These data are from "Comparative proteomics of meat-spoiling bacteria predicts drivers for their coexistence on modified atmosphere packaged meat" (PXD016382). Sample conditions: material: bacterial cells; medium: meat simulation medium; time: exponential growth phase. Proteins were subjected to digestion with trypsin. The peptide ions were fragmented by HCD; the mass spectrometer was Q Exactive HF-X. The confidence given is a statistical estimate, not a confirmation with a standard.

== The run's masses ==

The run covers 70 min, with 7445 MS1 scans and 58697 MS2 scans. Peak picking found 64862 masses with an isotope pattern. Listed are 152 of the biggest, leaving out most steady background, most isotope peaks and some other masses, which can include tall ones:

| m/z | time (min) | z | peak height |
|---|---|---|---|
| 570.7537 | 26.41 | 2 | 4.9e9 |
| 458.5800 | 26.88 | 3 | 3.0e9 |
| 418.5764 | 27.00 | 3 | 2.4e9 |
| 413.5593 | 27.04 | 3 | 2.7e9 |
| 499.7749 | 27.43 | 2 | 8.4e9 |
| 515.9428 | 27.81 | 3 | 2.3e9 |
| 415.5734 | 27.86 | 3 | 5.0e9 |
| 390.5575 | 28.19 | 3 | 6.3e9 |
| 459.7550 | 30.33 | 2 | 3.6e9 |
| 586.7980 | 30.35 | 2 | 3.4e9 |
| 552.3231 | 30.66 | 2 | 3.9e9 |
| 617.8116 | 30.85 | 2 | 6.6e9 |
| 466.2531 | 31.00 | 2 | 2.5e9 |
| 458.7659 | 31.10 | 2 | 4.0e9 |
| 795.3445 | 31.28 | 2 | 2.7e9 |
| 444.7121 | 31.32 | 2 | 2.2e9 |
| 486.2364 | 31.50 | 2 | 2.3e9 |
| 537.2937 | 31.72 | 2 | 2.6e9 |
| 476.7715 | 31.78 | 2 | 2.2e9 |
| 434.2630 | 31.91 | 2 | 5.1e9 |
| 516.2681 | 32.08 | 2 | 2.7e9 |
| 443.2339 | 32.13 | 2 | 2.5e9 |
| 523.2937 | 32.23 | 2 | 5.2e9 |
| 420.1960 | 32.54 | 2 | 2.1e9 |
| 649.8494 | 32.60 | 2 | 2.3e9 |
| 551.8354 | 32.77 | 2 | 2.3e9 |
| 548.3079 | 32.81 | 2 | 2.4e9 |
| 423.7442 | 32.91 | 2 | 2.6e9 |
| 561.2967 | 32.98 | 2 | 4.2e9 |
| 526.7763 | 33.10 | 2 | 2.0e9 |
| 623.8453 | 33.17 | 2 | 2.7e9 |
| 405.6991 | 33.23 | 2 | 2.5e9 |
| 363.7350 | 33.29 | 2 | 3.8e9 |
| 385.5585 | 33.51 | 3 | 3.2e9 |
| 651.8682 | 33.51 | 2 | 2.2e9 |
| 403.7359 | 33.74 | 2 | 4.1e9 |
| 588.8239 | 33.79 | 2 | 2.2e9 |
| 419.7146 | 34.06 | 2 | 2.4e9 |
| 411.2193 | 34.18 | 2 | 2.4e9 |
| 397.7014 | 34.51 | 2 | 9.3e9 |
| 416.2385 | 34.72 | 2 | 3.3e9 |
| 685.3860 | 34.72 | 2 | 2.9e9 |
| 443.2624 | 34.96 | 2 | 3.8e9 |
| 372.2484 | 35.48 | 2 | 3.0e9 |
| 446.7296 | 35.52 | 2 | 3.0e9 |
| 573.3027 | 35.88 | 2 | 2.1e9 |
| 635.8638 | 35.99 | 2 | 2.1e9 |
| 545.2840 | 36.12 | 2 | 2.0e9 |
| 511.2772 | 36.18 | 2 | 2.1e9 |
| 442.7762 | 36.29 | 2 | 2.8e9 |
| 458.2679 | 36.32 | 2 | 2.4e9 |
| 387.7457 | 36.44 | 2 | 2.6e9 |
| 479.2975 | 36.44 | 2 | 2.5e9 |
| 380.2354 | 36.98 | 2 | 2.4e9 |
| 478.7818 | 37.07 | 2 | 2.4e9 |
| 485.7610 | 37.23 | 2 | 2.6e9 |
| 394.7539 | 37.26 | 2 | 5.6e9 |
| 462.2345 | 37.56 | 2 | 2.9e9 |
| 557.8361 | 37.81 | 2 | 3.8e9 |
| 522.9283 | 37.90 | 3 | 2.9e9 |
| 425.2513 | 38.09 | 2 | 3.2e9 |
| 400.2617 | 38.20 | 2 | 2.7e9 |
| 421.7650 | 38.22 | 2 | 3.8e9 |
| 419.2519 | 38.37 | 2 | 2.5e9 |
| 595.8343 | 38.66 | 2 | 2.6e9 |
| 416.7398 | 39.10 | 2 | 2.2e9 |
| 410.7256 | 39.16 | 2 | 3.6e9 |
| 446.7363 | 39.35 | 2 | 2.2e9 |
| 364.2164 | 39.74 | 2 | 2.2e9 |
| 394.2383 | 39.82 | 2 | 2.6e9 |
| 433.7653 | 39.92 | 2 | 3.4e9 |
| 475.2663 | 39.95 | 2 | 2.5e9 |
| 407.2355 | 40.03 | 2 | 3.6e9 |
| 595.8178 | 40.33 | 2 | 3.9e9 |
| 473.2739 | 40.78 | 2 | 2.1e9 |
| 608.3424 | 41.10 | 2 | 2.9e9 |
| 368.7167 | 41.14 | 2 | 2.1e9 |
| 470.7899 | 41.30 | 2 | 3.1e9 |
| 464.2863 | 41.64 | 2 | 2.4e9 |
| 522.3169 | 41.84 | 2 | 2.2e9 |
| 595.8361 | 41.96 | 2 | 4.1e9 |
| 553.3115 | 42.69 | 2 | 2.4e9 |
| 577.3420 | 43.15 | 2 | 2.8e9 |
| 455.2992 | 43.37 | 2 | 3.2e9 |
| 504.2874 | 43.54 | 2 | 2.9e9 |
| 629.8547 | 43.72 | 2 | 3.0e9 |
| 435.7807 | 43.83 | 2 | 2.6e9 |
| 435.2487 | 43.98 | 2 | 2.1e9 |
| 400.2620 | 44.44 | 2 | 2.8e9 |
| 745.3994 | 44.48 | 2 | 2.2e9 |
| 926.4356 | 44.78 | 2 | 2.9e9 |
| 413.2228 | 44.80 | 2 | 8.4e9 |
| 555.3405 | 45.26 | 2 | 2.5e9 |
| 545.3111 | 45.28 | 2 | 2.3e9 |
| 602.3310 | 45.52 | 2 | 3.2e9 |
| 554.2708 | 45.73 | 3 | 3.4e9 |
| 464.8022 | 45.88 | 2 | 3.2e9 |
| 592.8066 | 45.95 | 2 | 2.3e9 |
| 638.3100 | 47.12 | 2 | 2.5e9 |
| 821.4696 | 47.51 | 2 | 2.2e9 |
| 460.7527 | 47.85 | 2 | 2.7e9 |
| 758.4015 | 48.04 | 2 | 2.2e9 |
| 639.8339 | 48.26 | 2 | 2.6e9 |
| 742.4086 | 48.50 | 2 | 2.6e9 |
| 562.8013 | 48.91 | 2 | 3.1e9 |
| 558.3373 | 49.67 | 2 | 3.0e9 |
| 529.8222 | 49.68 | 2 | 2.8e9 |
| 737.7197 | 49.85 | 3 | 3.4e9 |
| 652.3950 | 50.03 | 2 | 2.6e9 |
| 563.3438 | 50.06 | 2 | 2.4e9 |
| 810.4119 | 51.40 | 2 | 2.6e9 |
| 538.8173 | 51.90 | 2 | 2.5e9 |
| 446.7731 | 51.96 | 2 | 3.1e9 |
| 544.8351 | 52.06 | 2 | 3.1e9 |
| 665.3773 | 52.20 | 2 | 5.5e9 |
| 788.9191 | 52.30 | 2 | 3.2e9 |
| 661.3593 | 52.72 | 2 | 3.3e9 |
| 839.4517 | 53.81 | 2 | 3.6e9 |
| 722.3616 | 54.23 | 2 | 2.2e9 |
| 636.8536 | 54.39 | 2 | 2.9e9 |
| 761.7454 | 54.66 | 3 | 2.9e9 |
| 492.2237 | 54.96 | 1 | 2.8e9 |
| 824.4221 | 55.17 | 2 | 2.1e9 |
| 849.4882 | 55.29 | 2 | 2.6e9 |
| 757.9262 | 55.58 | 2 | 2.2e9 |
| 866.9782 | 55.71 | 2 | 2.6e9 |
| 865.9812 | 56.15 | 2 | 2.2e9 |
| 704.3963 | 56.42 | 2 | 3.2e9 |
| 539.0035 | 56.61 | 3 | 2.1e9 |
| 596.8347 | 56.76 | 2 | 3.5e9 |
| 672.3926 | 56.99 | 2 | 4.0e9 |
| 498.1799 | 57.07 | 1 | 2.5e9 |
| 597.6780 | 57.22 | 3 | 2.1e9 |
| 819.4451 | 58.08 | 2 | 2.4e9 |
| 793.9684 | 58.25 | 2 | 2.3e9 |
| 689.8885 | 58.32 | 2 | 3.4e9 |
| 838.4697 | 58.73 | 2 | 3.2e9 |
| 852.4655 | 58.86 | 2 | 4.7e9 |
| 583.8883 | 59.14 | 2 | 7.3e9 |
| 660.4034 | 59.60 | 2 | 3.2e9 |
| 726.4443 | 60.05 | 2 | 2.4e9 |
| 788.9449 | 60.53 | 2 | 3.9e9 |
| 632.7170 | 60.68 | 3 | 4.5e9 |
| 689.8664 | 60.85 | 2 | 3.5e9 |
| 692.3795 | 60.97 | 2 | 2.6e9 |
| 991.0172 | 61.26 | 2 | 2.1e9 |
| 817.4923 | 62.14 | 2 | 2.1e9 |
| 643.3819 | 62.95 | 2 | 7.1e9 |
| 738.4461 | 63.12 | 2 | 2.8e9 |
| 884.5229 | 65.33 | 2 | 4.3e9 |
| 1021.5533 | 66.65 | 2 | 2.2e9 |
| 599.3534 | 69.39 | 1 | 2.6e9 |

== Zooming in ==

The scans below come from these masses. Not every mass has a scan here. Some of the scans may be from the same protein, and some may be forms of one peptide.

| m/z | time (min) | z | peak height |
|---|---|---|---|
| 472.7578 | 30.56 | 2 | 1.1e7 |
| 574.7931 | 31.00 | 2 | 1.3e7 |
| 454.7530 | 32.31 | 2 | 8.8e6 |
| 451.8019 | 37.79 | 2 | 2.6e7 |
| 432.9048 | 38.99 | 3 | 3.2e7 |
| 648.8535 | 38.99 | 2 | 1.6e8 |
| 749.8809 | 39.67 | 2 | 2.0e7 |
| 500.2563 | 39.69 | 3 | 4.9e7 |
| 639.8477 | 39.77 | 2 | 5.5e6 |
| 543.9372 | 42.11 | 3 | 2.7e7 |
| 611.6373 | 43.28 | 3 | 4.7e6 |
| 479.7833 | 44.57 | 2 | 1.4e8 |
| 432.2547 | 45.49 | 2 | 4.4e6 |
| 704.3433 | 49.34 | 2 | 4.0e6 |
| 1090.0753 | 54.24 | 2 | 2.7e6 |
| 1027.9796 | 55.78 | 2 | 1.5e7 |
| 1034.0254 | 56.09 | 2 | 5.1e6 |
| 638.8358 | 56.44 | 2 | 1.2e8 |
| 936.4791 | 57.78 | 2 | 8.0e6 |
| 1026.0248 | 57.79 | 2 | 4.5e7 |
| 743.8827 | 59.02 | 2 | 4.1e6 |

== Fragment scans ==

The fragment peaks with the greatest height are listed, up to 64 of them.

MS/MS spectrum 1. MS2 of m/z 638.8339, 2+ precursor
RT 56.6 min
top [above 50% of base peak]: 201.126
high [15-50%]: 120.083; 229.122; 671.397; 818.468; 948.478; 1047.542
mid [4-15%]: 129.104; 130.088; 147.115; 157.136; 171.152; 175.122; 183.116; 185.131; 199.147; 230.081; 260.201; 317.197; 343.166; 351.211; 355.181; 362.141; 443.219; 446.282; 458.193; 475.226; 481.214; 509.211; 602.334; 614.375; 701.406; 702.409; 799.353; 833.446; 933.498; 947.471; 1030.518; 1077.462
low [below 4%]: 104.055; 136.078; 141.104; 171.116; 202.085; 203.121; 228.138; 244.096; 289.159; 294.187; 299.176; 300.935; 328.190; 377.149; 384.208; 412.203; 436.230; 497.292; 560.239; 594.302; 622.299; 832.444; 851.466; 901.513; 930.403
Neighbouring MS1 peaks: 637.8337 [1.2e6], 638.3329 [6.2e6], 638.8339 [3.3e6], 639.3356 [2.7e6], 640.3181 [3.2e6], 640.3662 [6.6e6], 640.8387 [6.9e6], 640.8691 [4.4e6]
Ion assignments: immonium F at 120.083, y1-H2O+ at 129.104, y1-NH3+ at 130.088, y1+ at 147.115, a2+ at 201.126, internal ND-CO at 202.085, internal LN at 228.138, b2+ at 229.122, internal ND at 230.081, y2+ at 260.201, y5-NH3++ at 299.176, b3+ at 343.166, internal PAW at 355.181, internal NDF at 377.149, internal GPAW at 412.203, y3+ at 446.282, b4+ at 458.193, y5+ at 614.375, y6+ at 671.397, y7+ at 818.468, y8+ at 933.498, y9-NH3+ at 1030.518, y9+ at 1047.542
Best match: DLNDFGPAWIK at M+1
Estimated confidence: very high

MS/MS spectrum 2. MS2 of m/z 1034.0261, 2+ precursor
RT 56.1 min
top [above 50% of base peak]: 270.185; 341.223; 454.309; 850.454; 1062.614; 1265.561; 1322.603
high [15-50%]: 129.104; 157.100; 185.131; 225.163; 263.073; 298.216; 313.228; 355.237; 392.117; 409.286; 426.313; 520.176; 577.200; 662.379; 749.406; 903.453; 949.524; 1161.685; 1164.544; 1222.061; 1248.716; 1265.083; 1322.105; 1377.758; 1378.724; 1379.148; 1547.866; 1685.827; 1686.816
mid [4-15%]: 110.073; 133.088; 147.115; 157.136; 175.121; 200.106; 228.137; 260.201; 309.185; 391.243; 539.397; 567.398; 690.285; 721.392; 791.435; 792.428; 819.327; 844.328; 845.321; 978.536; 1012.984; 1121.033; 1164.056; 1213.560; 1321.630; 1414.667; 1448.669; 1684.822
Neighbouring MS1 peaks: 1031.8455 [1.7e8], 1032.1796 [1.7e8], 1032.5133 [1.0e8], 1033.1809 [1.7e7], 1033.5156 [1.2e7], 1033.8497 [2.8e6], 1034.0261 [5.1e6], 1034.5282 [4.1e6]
Ion assignments: y1+ at 175.121, b2+ at 263.073, b3+ at 392.117, b4+ at 520.176, b5+ at 577.200, b6+ at 690.285, y6+ at 749.406, b7+ at 819.327, y7+ at 850.454, y8+ at 949.524, y9+ at 1062.614, y10+ at 1161.685, y11+ at 1248.716, y12+ at 1377.758, y14+ at 1547.866
Best match: M[+15.9949]DEQGIESVLVTSPYNLR
Estimated confidence: very high

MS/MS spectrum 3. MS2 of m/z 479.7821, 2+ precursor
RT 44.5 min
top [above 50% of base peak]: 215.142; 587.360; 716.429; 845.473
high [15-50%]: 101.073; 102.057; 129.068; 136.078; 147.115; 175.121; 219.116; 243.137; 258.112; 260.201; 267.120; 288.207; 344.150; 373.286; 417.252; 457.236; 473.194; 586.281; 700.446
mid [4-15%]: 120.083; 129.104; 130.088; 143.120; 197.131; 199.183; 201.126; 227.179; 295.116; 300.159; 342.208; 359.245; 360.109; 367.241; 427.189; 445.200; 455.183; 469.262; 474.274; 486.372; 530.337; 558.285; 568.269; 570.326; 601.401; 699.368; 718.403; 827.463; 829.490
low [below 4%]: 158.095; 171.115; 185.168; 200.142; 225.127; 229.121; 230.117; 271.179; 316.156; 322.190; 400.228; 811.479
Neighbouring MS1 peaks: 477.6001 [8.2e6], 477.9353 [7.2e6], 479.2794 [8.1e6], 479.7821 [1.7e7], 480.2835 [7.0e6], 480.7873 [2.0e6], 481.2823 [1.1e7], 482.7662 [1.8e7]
Ion assignments: immonium E at 102.057, y1-H2O+ at 129.104, y1-NH3+ at 130.088, y1+ at 147.115, a2+ at 215.142, b2-H2O+ at 225.127, b2+ at 243.137, y2+ at 260.201, internal DIL at 342.208, internal DDI at 344.150, internal EDD at 360.109, y3+ at 373.286, a4+ at 445.200, b4-H2O+ at 455.183, internal DDIL at 457.236, b4+ at 473.194, y4+ at 486.372, a5+ at 558.285, b5-H2O+ at 568.269, b5+ at 586.281, y5+ at 601.401, b6+ at 699.368, y6+ at 716.429, y7-H2O+ at 827.463, y7+ at 845.473
Best match: IEDDILIK
Estimated confidence: very high

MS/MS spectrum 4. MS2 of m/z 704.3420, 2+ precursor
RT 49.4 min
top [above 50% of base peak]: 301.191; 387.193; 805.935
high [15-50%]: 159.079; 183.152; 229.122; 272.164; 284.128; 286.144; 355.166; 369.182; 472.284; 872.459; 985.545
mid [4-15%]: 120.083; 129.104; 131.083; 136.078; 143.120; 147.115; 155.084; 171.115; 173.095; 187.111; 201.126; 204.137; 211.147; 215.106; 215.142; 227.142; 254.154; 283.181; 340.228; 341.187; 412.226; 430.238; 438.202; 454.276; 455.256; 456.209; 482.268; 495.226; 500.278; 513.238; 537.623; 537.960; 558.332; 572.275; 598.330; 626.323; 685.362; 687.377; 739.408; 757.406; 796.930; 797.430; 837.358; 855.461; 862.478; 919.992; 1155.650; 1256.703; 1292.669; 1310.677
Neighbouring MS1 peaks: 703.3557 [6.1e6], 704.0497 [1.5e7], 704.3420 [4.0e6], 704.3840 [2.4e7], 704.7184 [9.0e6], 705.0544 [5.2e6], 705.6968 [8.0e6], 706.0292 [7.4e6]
Ion assignments: immonium F at 120.083, immonium Y at 136.078, a2+ at 187.111, b2+ at 215.106, b5-H2O+ at 482.268, b5+ at 500.278, y8+ at 837.358
Best match: DVITAAGYGEAFGH
Estimated confidence: low

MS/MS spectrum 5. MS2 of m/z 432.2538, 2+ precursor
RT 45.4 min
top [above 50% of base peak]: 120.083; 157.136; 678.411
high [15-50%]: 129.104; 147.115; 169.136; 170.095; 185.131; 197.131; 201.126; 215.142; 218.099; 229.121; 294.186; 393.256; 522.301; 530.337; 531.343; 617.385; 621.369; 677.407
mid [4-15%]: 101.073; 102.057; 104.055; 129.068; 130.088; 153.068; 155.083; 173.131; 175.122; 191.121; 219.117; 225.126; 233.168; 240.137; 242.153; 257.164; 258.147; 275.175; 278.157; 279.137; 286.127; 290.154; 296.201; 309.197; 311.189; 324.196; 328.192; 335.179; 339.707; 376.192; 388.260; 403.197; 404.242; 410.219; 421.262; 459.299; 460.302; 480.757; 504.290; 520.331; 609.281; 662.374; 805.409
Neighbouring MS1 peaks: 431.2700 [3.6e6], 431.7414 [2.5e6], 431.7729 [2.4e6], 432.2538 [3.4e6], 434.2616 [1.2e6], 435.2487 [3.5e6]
Ion assignments: a1+ at 102.057, immonium F at 120.083, y1-H2O+ at 129.104, y1-NH3+ at 130.088, y1+ at 147.115, a2+ at 215.142, b2-H2O+ at 225.126, y2+ at 294.186, y5++ at 311.189, b3-H2O+ at 324.196, internal VEV at 328.192, internal EVF at 376.192, y3+ at 393.256, y4-H2O+ at 504.290, y4+ at 522.301, y5+ at 621.369
Best match: ELVEVFK
Estimated confidence: very high
Another precursor seems to contribute: ALFAALQK/2 at m/z 431.27, with b2+ at 185.131, y2+ at 275.175, y3+ at 388.260, y4+ at 459.299, y5+ at 530.337, y6+ at 677.407

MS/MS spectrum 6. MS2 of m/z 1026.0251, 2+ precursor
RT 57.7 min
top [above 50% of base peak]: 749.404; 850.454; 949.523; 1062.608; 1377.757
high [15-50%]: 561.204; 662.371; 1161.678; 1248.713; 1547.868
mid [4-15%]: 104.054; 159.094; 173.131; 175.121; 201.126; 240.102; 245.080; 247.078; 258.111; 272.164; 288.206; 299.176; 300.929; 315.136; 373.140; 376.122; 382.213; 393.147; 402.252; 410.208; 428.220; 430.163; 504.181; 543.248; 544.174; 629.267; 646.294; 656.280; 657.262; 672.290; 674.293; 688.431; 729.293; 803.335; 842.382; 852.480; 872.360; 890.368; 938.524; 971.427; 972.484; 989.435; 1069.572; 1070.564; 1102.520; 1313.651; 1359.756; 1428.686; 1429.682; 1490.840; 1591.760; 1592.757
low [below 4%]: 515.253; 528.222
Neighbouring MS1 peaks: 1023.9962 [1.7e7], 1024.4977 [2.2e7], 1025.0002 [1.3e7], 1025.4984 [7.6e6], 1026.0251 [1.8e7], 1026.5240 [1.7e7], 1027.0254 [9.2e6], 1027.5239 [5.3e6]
Against scan 2, this peptide measures about 16.00 Da lighter. The peaks in common include scan 2's y6+, y7+, y8+, y9+, y10+, y11+, y12+ and y14+. Moved by the same mass: that scan's b2+ to 247.078, b3+ to 376.122, b4+ to 504.181, b5+ to 561.204, b6+ to 674.293.
Ion assignments: immonium M at 104.054, internal VT-CO at 173.131, y1+ at 175.121, internal VT at 201.126, internal EQ-H2O at 240.102, internal DE at 245.080, b2+ at 247.078, internal EQ at 258.111, y2+ at 288.206, internal QGI at 299.176, internal EQG at 315.136, internal DEQ at 373.140, b3+ at 376.122, y3+ at 402.252, internal EQGI at 428.220, internal DEQG at 430.163, b4+ at 504.181, b5-NH3+ at 544.174, b5+ at 561.204, a6+ at 646.294, b6-H2O+ at 656.280, b6-NH3+ at 657.262, y5+ at 662.371, b6+ at 674.293, y6+ at 749.404, b7+ at 803.335, y7+ at 850.454, b8-H2O+ at 872.360, b8+ at 890.368, y8+ at 949.523, b9-H2O+ at 971.427, b9+ at 989.435, y9+ at 1062.608, b10+ at 1102.520, y10+ at 1161.678, y11+ at 1248.713, y12-H2O+ at 1359.756, y12+ at 1377.757, y13+ at 1490.840, y14+ at 1547.868
Best match: MDEQGIESVLVTSPYNLR
Estimated confidence: very high

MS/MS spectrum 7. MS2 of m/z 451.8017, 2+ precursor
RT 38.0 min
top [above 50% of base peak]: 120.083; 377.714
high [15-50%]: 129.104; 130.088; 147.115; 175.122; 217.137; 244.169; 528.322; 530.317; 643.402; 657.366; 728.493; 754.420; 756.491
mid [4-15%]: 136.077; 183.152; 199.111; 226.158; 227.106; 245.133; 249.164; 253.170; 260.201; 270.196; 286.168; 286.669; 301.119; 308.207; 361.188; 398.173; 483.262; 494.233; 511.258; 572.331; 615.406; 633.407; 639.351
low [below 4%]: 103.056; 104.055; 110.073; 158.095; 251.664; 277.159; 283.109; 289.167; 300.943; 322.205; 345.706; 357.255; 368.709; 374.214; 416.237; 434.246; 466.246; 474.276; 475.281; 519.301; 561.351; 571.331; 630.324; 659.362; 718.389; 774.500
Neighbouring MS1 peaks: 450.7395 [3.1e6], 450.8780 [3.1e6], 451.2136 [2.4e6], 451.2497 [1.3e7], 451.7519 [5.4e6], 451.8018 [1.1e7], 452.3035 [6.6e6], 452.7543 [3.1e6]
Ion assignments: y1-H2O+ at 129.104, y1-NH3+ at 130.088, immonium Y at 136.077, y1+ at 147.115, b2-NH3+ at 253.170, y2+ at 260.201, b2+ at 270.196, b5++ at 322.205, internal PYL at 374.214, b4+ at 530.317, a5+ at 615.406, y5+ at 633.407, b5+ at 643.402, a6+ at 728.493, b6+ at 756.491
Best match: LRPYLLK
Estimated confidence: high
Another precursor seems to contribute: FPEGNLPK/2 at m/z 451.25, with y2+ at 244.169, b2+ at 245.133, y3+ at 357.255, y5+ at 528.322, y6+ at 657.366, y7+ at 754.420

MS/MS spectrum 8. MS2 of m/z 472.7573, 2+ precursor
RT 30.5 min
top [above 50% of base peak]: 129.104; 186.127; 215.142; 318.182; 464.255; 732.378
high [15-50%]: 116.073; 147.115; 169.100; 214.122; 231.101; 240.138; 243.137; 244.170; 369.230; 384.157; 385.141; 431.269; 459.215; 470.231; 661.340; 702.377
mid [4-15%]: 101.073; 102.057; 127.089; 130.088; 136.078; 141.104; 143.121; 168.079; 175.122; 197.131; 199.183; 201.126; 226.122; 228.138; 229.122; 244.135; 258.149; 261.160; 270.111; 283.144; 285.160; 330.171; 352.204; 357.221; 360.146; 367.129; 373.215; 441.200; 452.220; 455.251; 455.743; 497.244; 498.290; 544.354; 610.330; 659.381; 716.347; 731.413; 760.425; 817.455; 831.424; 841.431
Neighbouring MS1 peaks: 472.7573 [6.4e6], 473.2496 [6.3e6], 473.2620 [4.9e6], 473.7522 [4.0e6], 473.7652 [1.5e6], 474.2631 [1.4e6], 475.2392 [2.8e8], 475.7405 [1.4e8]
Ion assignments: immonium E at 102.057, y1+ at 116.073, a2+ at 215.142, b2+ at 243.137, y2+ at 244.170, y3+ at 373.215, y6+ at 702.377, y7+ at 831.424
Best match: IETEVEKP
Estimated confidence: high

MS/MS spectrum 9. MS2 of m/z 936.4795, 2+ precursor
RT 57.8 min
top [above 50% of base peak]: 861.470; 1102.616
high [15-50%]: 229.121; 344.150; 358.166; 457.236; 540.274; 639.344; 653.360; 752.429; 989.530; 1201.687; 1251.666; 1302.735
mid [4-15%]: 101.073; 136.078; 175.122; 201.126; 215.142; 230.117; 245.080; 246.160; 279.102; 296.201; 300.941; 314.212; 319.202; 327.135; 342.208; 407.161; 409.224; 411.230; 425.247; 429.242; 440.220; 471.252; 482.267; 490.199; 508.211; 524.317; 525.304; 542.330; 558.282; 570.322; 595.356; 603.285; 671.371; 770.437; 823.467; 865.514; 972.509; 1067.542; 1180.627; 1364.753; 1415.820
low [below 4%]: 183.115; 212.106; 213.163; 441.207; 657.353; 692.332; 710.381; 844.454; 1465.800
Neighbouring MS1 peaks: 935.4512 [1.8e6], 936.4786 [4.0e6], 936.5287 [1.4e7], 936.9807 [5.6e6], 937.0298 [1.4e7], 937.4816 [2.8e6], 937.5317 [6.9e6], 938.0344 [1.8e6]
Ion assignments: immonium Q at 101.073, immonium Y at 136.078, y2-NH3+ at 201.126, b2+ at 279.102, y3+ at 319.202, b3+ at 407.161, y4+ at 482.267, b4-H2O+ at 490.199, b4+ at 508.211, y5+ at 595.356, b5-H2O+ at 603.285, b6+ at 692.332, y6+ at 710.381, y7+ at 823.467, y9+ at 1067.542, y10+ at 1180.627, y11+ at 1251.666, y12+ at 1364.753, y13+ at 1465.800
Best match: YDQTLALEDLDLYTAK
Estimated confidence: very high
Another precursor seems to contribute: LDEVLTVLQPQNIYAR/2 at m/z 936.53, with y1+ at 175.122, b2+ at 229.121, y2+ at 246.160, b3+ at 358.166, y3+ at 409.224, b4+ at 457.236, b5+ at 570.322, b6+ at 671.371, b7+ at 770.437, y7+ at 861.470, y8+ at 989.530, y9+ at 1102.616, y10+ at 1201.687, y11+ at 1302.735, y12+ at 1415.820

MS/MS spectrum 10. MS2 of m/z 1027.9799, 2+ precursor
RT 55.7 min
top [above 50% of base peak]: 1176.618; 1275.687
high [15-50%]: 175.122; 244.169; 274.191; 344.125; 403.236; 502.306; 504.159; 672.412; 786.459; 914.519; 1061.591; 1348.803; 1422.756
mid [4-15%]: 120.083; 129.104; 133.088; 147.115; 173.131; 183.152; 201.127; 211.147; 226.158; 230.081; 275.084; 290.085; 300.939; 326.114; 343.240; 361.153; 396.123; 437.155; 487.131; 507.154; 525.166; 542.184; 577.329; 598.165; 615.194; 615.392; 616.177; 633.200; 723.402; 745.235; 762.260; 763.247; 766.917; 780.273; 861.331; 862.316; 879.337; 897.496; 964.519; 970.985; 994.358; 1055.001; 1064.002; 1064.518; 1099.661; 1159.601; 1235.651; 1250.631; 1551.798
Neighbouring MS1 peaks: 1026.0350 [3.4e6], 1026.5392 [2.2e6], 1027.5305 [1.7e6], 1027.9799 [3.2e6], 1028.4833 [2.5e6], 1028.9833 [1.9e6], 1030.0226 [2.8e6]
Ion assignments: immonium F at 120.083, y1+ at 175.122, b3+ at 230.081, y2+ at 274.191, internal NC[+57.0215] at 275.084, internal C[+57.0215]E at 290.085, b4-H2O+ at 326.114, b4+ at 344.125, y3+ at 403.236, internal C[+57.0215]EF at 437.155, b5-NH3+ at 487.131, y4+ at 502.306, b5+ at 504.159, b6-H2O+ at 615.194, y5+ at 615.392, b6-NH3+ at 616.177, b6+ at 633.200, y6+ at 672.412, b7-H2O+ at 762.260, b7-NH3+ at 763.247, b7+ at 780.273, y7+ at 786.459, b8-H2O+ at 861.331, b8-NH3+ at 862.316, b8+ at 879.337, y8-NH3+ at 897.496, y8+ at 914.519, y9+ at 1061.591, y10-NH3+ at 1159.601, y10+ at 1176.618, y11+ at 1275.687, y12+ at 1422.756, y13+ at 1551.798
Best match: DGGNC[+57.0215]EFVDFQNGIVEVR
Estimated confidence: very high

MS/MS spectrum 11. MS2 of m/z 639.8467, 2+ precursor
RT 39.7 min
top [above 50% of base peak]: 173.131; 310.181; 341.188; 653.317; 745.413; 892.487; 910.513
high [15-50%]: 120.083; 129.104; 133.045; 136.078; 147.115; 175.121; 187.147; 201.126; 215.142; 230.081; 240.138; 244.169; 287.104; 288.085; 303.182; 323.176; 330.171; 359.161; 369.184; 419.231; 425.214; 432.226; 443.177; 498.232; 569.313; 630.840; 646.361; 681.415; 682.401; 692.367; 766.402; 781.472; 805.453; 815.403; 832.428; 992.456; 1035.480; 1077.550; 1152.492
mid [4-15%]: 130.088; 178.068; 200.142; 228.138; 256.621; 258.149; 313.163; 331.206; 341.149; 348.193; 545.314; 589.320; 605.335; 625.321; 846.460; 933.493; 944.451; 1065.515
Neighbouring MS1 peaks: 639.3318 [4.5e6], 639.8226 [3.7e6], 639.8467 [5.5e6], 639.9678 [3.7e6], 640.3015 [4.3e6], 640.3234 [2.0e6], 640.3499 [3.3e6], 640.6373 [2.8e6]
Ion assignments: y1-H2O+ at 129.104, y1-NH3+ at 130.088, y1+ at 147.115, y2+ at 244.169, y3+ at 331.206, a4+ at 341.188, b4+ at 369.184, b5+ at 498.232, y5+ at 569.313, y11++ at 589.320, precursor-H2O++ at 630.840, y6+ at 682.401, b7-H2O+ at 692.367, y7+ at 781.472, y8+ at 910.513
Best match: TD[-18.0106]GIEVLTHSPK
Estimated confidence: moderate
Also possible: T[-18.0106]DGIEVLTHSPK [very low]

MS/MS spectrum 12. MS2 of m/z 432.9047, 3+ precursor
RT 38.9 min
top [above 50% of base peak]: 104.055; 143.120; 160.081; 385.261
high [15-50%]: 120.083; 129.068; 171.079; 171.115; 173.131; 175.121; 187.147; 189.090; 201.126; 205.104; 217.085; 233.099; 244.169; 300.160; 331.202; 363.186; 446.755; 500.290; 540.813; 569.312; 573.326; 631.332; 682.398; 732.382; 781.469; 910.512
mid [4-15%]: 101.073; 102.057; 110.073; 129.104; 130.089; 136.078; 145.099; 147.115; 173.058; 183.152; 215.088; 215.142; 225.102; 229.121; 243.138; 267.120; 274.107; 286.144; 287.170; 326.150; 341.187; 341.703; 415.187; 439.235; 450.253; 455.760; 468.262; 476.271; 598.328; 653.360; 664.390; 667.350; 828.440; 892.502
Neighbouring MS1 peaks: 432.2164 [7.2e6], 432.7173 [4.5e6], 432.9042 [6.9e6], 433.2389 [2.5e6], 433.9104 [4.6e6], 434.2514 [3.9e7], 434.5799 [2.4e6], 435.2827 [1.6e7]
Ion assignments: immonium E at 102.057, immonium H at 110.073, y1-H2O+ at 129.104, y1-NH3+ at 130.089, y1+ at 147.115, a2+ at 189.090, b2+ at 217.085, y2+ at 244.169, b3+ at 274.107, internal DGI at 286.144, internal GIE at 300.160, internal THS at 326.150, y3+ at 331.202, y6++ at 341.703, internal DGIE at 415.187, internal LTHS at 439.235, y8-H2O++ at 446.755, y4-H2O+ at 450.253, y8++ at 455.760, y4+ at 468.262, y10++ at 540.813, y5+ at 569.312, y11++ at 598.328, y6-H2O+ at 664.390, y6+ at 682.398, y7+ at 781.469, y8-H2O+ at 892.502, y8+ at 910.512
Best match: TDGIEVLTHSPK
Estimated confidence: very high

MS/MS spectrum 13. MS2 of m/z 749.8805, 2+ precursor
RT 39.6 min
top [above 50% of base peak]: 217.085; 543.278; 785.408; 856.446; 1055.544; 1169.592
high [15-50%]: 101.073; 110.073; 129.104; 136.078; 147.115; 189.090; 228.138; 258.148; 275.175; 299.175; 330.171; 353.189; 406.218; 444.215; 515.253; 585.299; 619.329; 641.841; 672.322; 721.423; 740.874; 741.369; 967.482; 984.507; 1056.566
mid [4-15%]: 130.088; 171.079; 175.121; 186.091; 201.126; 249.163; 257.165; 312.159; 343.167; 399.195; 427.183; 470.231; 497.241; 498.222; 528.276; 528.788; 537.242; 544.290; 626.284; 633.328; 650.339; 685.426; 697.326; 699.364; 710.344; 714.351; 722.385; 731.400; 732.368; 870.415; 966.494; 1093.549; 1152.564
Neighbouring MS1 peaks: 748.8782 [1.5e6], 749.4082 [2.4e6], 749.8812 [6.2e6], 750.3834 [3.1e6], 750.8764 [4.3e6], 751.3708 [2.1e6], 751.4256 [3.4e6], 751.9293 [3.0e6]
Ion assignments: immonium Q at 101.073, immonium H at 110.073, y1-H2O+ at 129.104, y1-NH3+ at 130.088, y1+ at 147.115, internal NA at 186.091, a2+ at 189.090, b2+ at 217.085, internal LN at 228.138, y2-H2O+ at 257.165, y2-NH3+ at 258.148, y2+ at 275.175, internal LNA at 299.175, b3-H2O+ at 312.159, b3+ at 330.171, internal DLN at 343.167, y3+ at 406.218, b4+ at 444.215, b5-H2O+ at 497.241, b5-NH3+ at 498.222, b5+ at 515.253, y9++ at 528.276, y4+ at 543.278, y10++ at 585.299, b6-NH3+ at 626.284, y11-NH3++ at 633.328, y11++ at 641.841, y5+ at 672.322, b7-NH3+ at 697.326, b7+ at 714.351, precursor-H2O++ at 740.874, precursor-NH3++ at 741.369, y6+ at 785.408, y7+ at 856.446, y8-H2O+ at 966.494, y8-NH3+ at 967.482, y8+ at 984.507, y9+ at 1055.544, b10+ at 1093.549, y10-NH3+ at 1152.564, y10+ at 1169.592
Best match: TDLNAQALEHMQK
Estimated confidence: very high

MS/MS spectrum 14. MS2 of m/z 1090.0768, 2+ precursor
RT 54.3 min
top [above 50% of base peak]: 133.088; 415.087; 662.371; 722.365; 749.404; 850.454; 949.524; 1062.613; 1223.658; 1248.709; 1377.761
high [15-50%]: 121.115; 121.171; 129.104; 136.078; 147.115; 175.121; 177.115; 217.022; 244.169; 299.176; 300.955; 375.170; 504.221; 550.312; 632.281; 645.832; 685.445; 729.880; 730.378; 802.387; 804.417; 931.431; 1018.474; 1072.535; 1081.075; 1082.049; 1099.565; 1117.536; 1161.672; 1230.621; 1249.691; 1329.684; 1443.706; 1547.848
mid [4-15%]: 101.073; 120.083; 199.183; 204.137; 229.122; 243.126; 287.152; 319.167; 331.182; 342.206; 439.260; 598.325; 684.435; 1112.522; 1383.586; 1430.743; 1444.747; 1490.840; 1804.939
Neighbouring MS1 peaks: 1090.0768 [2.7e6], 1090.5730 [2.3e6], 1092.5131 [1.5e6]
Compared with scan 6, the neutral mass is about 128.10 Da heavier. The peaks in common include scan 6's y7+, y8+, y9+, y10+, y11+, y12+, y13+ and y14+. Shifted by that mass: that scan's b3+ to 504.221 (b4+ here), b4+ to 632.281 (b5+ here), b6+ to 802.387 (b7+ here), b7+ to 931.431 (b8+ here), b8+ to 1018.474 (b9+ here).
Ion assignments: immonium Q at 101.073, immonium Y at 136.078, y1+ at 175.121, internal QGI at 299.176, b3+ at 375.170, b4+ at 504.221, b5+ at 632.281, y5+ at 662.371, y6+ at 749.404, b7+ at 802.387, y7+ at 850.454, b8+ at 931.431, y8+ at 949.524, b9+ at 1018.474, y9+ at 1062.613, precursor-H2O++ at 1081.075, b10+ at 1117.536, y10+ at 1161.672, b11+ at 1230.621, y11+ at 1248.709, b12+ at 1329.684, y12+ at 1377.761, b13+ at 1430.743, y13+ at 1490.840, y14+ at 1547.848
Best match: KMDEQGIESVLVTSPYNLR
Estimated confidence: very high

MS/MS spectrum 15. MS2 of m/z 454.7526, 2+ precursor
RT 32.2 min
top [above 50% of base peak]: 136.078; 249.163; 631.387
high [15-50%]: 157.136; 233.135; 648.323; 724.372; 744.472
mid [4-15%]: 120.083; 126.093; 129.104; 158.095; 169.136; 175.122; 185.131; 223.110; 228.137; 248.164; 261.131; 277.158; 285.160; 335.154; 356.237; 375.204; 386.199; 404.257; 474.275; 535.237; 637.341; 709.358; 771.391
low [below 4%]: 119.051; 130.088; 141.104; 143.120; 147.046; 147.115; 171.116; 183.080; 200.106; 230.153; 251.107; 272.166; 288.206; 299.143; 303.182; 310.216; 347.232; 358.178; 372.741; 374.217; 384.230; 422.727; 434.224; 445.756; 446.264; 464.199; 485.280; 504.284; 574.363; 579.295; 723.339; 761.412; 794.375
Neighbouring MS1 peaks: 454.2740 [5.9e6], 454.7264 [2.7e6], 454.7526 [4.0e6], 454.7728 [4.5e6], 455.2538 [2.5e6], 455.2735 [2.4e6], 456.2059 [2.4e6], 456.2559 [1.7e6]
Ion assignments: immonium Y at 136.078, a2+ at 157.136, y1-NH3+ at 158.095, y1+ at 175.122, b2+ at 185.131, b3+ at 272.166, y3-NH3+ at 358.178, y3+ at 375.204, y4+ at 474.275, y5+ at 637.341, y6+ at 724.372
Best match: AISYVAER
Estimated confidence: very high

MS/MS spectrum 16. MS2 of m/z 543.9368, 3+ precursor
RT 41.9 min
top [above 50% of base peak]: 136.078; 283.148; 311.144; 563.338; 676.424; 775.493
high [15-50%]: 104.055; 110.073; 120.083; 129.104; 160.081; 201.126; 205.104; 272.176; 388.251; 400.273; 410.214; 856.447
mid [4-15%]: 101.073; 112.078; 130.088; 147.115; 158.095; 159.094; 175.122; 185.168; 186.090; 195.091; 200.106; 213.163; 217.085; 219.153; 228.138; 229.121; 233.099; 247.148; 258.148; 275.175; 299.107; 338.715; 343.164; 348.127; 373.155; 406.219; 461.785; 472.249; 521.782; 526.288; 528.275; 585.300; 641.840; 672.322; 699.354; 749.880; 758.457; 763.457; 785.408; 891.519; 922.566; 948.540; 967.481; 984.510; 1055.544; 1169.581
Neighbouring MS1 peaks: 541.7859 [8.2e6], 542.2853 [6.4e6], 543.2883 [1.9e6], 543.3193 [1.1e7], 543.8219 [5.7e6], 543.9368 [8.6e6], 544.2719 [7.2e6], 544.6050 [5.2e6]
Against scan 13, this peptide measures about 131.04 Da heavier. The peaks in common include that scan's y6+, y7+, y8+, y9+, y9++, y10+, y10++ and y11++. Shifted by that mass: scan 13's b2+ to 348.127 (b3+ here).
Ion assignments: immonium Q at 101.073, immonium M at 104.055, immonium H at 110.073, y1-H2O+ at 129.104, y1-NH3+ at 130.088, y1+ at 147.115, a2+ at 205.104, b2+ at 233.099, y2-NH3+ at 258.148, y2+ at 275.175, internal DLN at 343.164, b3+ at 348.127, y3+ at 406.219, y9++ at 528.275, y10++ at 585.300, y11++ at 641.840, y5+ at 672.322, y12++ at 699.354, y13++ at 749.880, y6+ at 785.408, y7+ at 856.447, y8-NH3+ at 967.481, y8+ at 984.510, y9+ at 1055.544, y10+ at 1169.581
Best match: MTDLNAQALEHMQK
Estimated confidence: very high
Another precursor seems to contribute: YFVLYKPR/2 at m/z 543.32, with y1+ at 175.122, y2+ at 272.176, b2+ at 311.144, y3+ at 400.273, b3+ at 410.214, y4+ at 563.338, y5+ at 676.424, y6+ at 775.493, y7+ at 922.566

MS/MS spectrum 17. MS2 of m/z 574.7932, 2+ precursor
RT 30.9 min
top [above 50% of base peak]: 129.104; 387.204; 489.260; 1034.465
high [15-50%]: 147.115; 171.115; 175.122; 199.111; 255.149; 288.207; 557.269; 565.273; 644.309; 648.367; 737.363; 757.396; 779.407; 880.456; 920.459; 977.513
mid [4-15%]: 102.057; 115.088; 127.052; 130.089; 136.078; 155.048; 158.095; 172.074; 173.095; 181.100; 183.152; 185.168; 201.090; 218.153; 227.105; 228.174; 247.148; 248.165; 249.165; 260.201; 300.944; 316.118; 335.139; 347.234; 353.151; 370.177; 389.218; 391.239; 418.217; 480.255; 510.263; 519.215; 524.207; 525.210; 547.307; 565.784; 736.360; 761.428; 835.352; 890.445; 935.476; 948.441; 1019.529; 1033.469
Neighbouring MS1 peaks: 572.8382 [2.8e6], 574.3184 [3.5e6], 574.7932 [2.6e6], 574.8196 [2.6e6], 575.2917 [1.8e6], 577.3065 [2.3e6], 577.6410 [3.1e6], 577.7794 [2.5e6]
Ion assignments: immonium E at 102.057, y1-H2O+ at 129.104, y1-NH3+ at 130.089, y1+ at 147.115, b2-NH3+ at 155.048, b2+ at 172.074, y2+ at 248.165, y3+ at 347.234, b4-NH3+ at 353.151, b4+ at 370.177, y9-H2O++ at 480.255, y9++ at 489.260, precursor-H2O++ at 565.784, y6+ at 648.367, y7+ at 779.407, y8+ at 880.456, y9+ at 977.513
Best match: GNPTMTAEVTK
Estimated confidence: very high
Another precursor seems to contribute: KVYLAADPDR/2 at m/z 574.32, with y1+ at 175.122, b2+ at 228.174, y3+ at 387.204, b3+ at 391.239, y6+ at 644.309, y7+ at 757.396, b7+ at 761.428, y8+ at 920.459, y9+ at 1019.529

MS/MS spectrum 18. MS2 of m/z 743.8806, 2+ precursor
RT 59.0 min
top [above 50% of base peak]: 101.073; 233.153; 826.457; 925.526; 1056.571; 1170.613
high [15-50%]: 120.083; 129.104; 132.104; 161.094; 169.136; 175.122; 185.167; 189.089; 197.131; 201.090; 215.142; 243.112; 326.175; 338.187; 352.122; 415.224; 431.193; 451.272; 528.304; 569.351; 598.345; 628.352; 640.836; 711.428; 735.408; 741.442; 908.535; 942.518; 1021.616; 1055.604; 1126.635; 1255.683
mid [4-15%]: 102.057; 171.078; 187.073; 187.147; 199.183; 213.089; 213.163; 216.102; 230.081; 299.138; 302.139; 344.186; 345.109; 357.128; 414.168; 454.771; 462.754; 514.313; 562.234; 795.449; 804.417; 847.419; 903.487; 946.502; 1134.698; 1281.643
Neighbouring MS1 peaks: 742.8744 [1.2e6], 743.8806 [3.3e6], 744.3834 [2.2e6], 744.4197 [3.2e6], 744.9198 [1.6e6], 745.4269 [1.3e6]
Ion assignments: immonium Q at 101.073, immonium F at 120.083, a2+ at 161.094, b2-H2O+ at 171.078, y1+ at 175.122, b2+ at 189.089, internal SQ at 216.102, internal QN at 243.112, b3-H2O+ at 299.138, y2+ at 338.187, b4-NH3+ at 414.168, b4+ at 431.193, y3+ at 451.272, b5+ at 562.234, y4+ at 598.345, y10-H2O++ at 640.836, y5+ at 711.428, y6+ at 826.457, y7+ at 925.526, y8+ at 1056.571, y9+ at 1170.613, y10-NH3+ at 1281.643
Best match: TSQNMVDLFLYR
Estimated confidence: very high

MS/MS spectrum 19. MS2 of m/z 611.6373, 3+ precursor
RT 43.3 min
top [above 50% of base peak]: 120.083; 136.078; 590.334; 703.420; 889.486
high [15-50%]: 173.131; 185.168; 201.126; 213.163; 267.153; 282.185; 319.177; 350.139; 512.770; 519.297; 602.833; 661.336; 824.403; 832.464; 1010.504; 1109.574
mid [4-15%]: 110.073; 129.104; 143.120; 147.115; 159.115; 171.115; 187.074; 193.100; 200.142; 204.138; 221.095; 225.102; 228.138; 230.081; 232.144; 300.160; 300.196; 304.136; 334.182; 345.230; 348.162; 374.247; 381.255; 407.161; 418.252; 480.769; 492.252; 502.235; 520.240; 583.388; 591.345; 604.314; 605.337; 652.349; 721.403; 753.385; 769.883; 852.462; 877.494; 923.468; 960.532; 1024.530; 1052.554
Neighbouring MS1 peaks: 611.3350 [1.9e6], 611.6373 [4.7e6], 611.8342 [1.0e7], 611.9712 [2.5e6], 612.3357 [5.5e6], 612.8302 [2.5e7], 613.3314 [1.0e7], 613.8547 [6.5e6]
Ion assignments: immonium F at 120.083, y1-H2O+ at 129.104, immonium Y at 136.078, y1+ at 147.115, y4++ at 267.153, y6+ at 753.385, y13++ at 769.883, y7+ at 852.462
Best match: FFNDINTEVGYKEEK
Estimated confidence: high
Another precursor seems to contribute: LGYGEIATVSGR/2 at m/z 611.83, with b2+ at 171.115, y2+ at 232.144, y3+ at 319.177, b3+ at 334.182, y5+ at 519.297, y6+ at 590.334, y7+ at 703.420, y8+ at 832.464, y9+ at 889.486, y10+ at 1052.554, y11+ at 1109.574

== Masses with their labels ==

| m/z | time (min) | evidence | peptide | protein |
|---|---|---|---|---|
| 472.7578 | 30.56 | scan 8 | IETEVEKP | Phage major capsid protein (A0A291BVU1) |
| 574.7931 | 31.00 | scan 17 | GNPTMTAEVTK | Phage major capsid protein (A0A291BVU1) |
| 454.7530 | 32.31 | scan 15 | AISYVAER | Phage major capsid protein (A0A291BVU1) |
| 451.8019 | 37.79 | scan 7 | LRPYLLK | Putative iron-sulfur scaffold protein (A0A2X0QWM5) |
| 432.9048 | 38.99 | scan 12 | TDGIEVLTHSPK | Aminopeptidase P family protein (A0A1D2KV11) |
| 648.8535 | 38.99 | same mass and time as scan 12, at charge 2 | TDGIEVLTHSPK | Aminopeptidase P family protein (A0A1D2KV11) |
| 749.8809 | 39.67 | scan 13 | TDLNAQALEHMQK | Putative tetratricopeptide repeat family protein (YrrB) (A0A2X0QDH7) |
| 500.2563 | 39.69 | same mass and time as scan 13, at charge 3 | TDLNAQALEHMQK | Putative tetratricopeptide repeat family protein (YrrB) (A0A2X0QDH7) |
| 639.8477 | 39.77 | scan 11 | TD[-18.0106]GIEVLTHSPK (site uncertain) | Aminopeptidase P family protein (A0A1D2KV11) |
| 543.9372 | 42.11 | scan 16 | MTDLNAQALEHMQK | Putative tetratricopeptide repeat family protein (YrrB) (A0A2X0QDH7) |
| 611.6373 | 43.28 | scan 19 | FFNDINTEVGYKEEK | Phage major capsid protein (A0A291BVU1) |
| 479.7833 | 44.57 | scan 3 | IEDDILIK | Aminopeptidase P family protein (A0A1D2KV11) |
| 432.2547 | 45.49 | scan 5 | ELVEVFK | Phage major capsid protein (A0A291BVU1) |
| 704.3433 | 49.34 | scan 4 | DVITAAGYGEAFGH (only a guess) | Aminopeptidase P family protein (A0A1D2KV11), if the peptide is right |
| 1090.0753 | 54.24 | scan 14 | KMDEQGIESVLVTSPYNLR | Aminopeptidase P family protein (A0A1D2KV11) |
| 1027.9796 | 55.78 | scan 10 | DGGNC[+57.0215]EFVDFQNGIVEVR | Putative iron-sulfur scaffold protein (A0A2X0QWM5) |
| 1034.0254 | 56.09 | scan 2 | M[+15.9949]DEQGIESVLVTSPYNLR | Aminopeptidase P family protein (A0A1D2KV11) |
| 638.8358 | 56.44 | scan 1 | DLNDFGPAWIK at M+1 | Phage major capsid protein (A0A291BVU1) |
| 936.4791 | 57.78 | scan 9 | YDQTLALEDLDLYTAK | Phage major capsid protein (A0A291BVU1) |
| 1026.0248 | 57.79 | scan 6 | MDEQGIESVLVTSPYNLR | Aminopeptidase P family protein (A0A1D2KV11) |
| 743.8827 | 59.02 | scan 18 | TSQNMVDLFLYR | Helicase Helix-turn-helix domain-containing protein (A0A1D2LDV8) |

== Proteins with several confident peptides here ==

- Scans 1, 5, 8, 9, 15, 17 and 19: 7 peptides of Phage major capsid protein (CNY62_02465, A0A291BVU1). These scans cover residues 67-92, 172-182, 248-254, 317-324, 338-353 and 373-380 of its 380 residues.
- Scans 2, 3, 6, 11, 12 and 14: 4 peptides of Aminopeptidase P family protein (CNY62_01680, A0A1D2KV11). These scans cover residues 10-28 and 329-348 of its 353 residues. Scan 4 may belong here too.
- Scans 7 and 10: 2 peptides of Putative iron-sulfur scaffold protein (BTBSAS_220035, A0A2X0QWM5). These scans cover residues 16-40 of its 77 residues.
- Scans 13 and 16: 2 peptides of Putative tetratricopeptide repeat family protein (YrrB) (BTBSAS_110055, A0A2X0QDH7). These scans cover residues 1-14 of its 220 residues.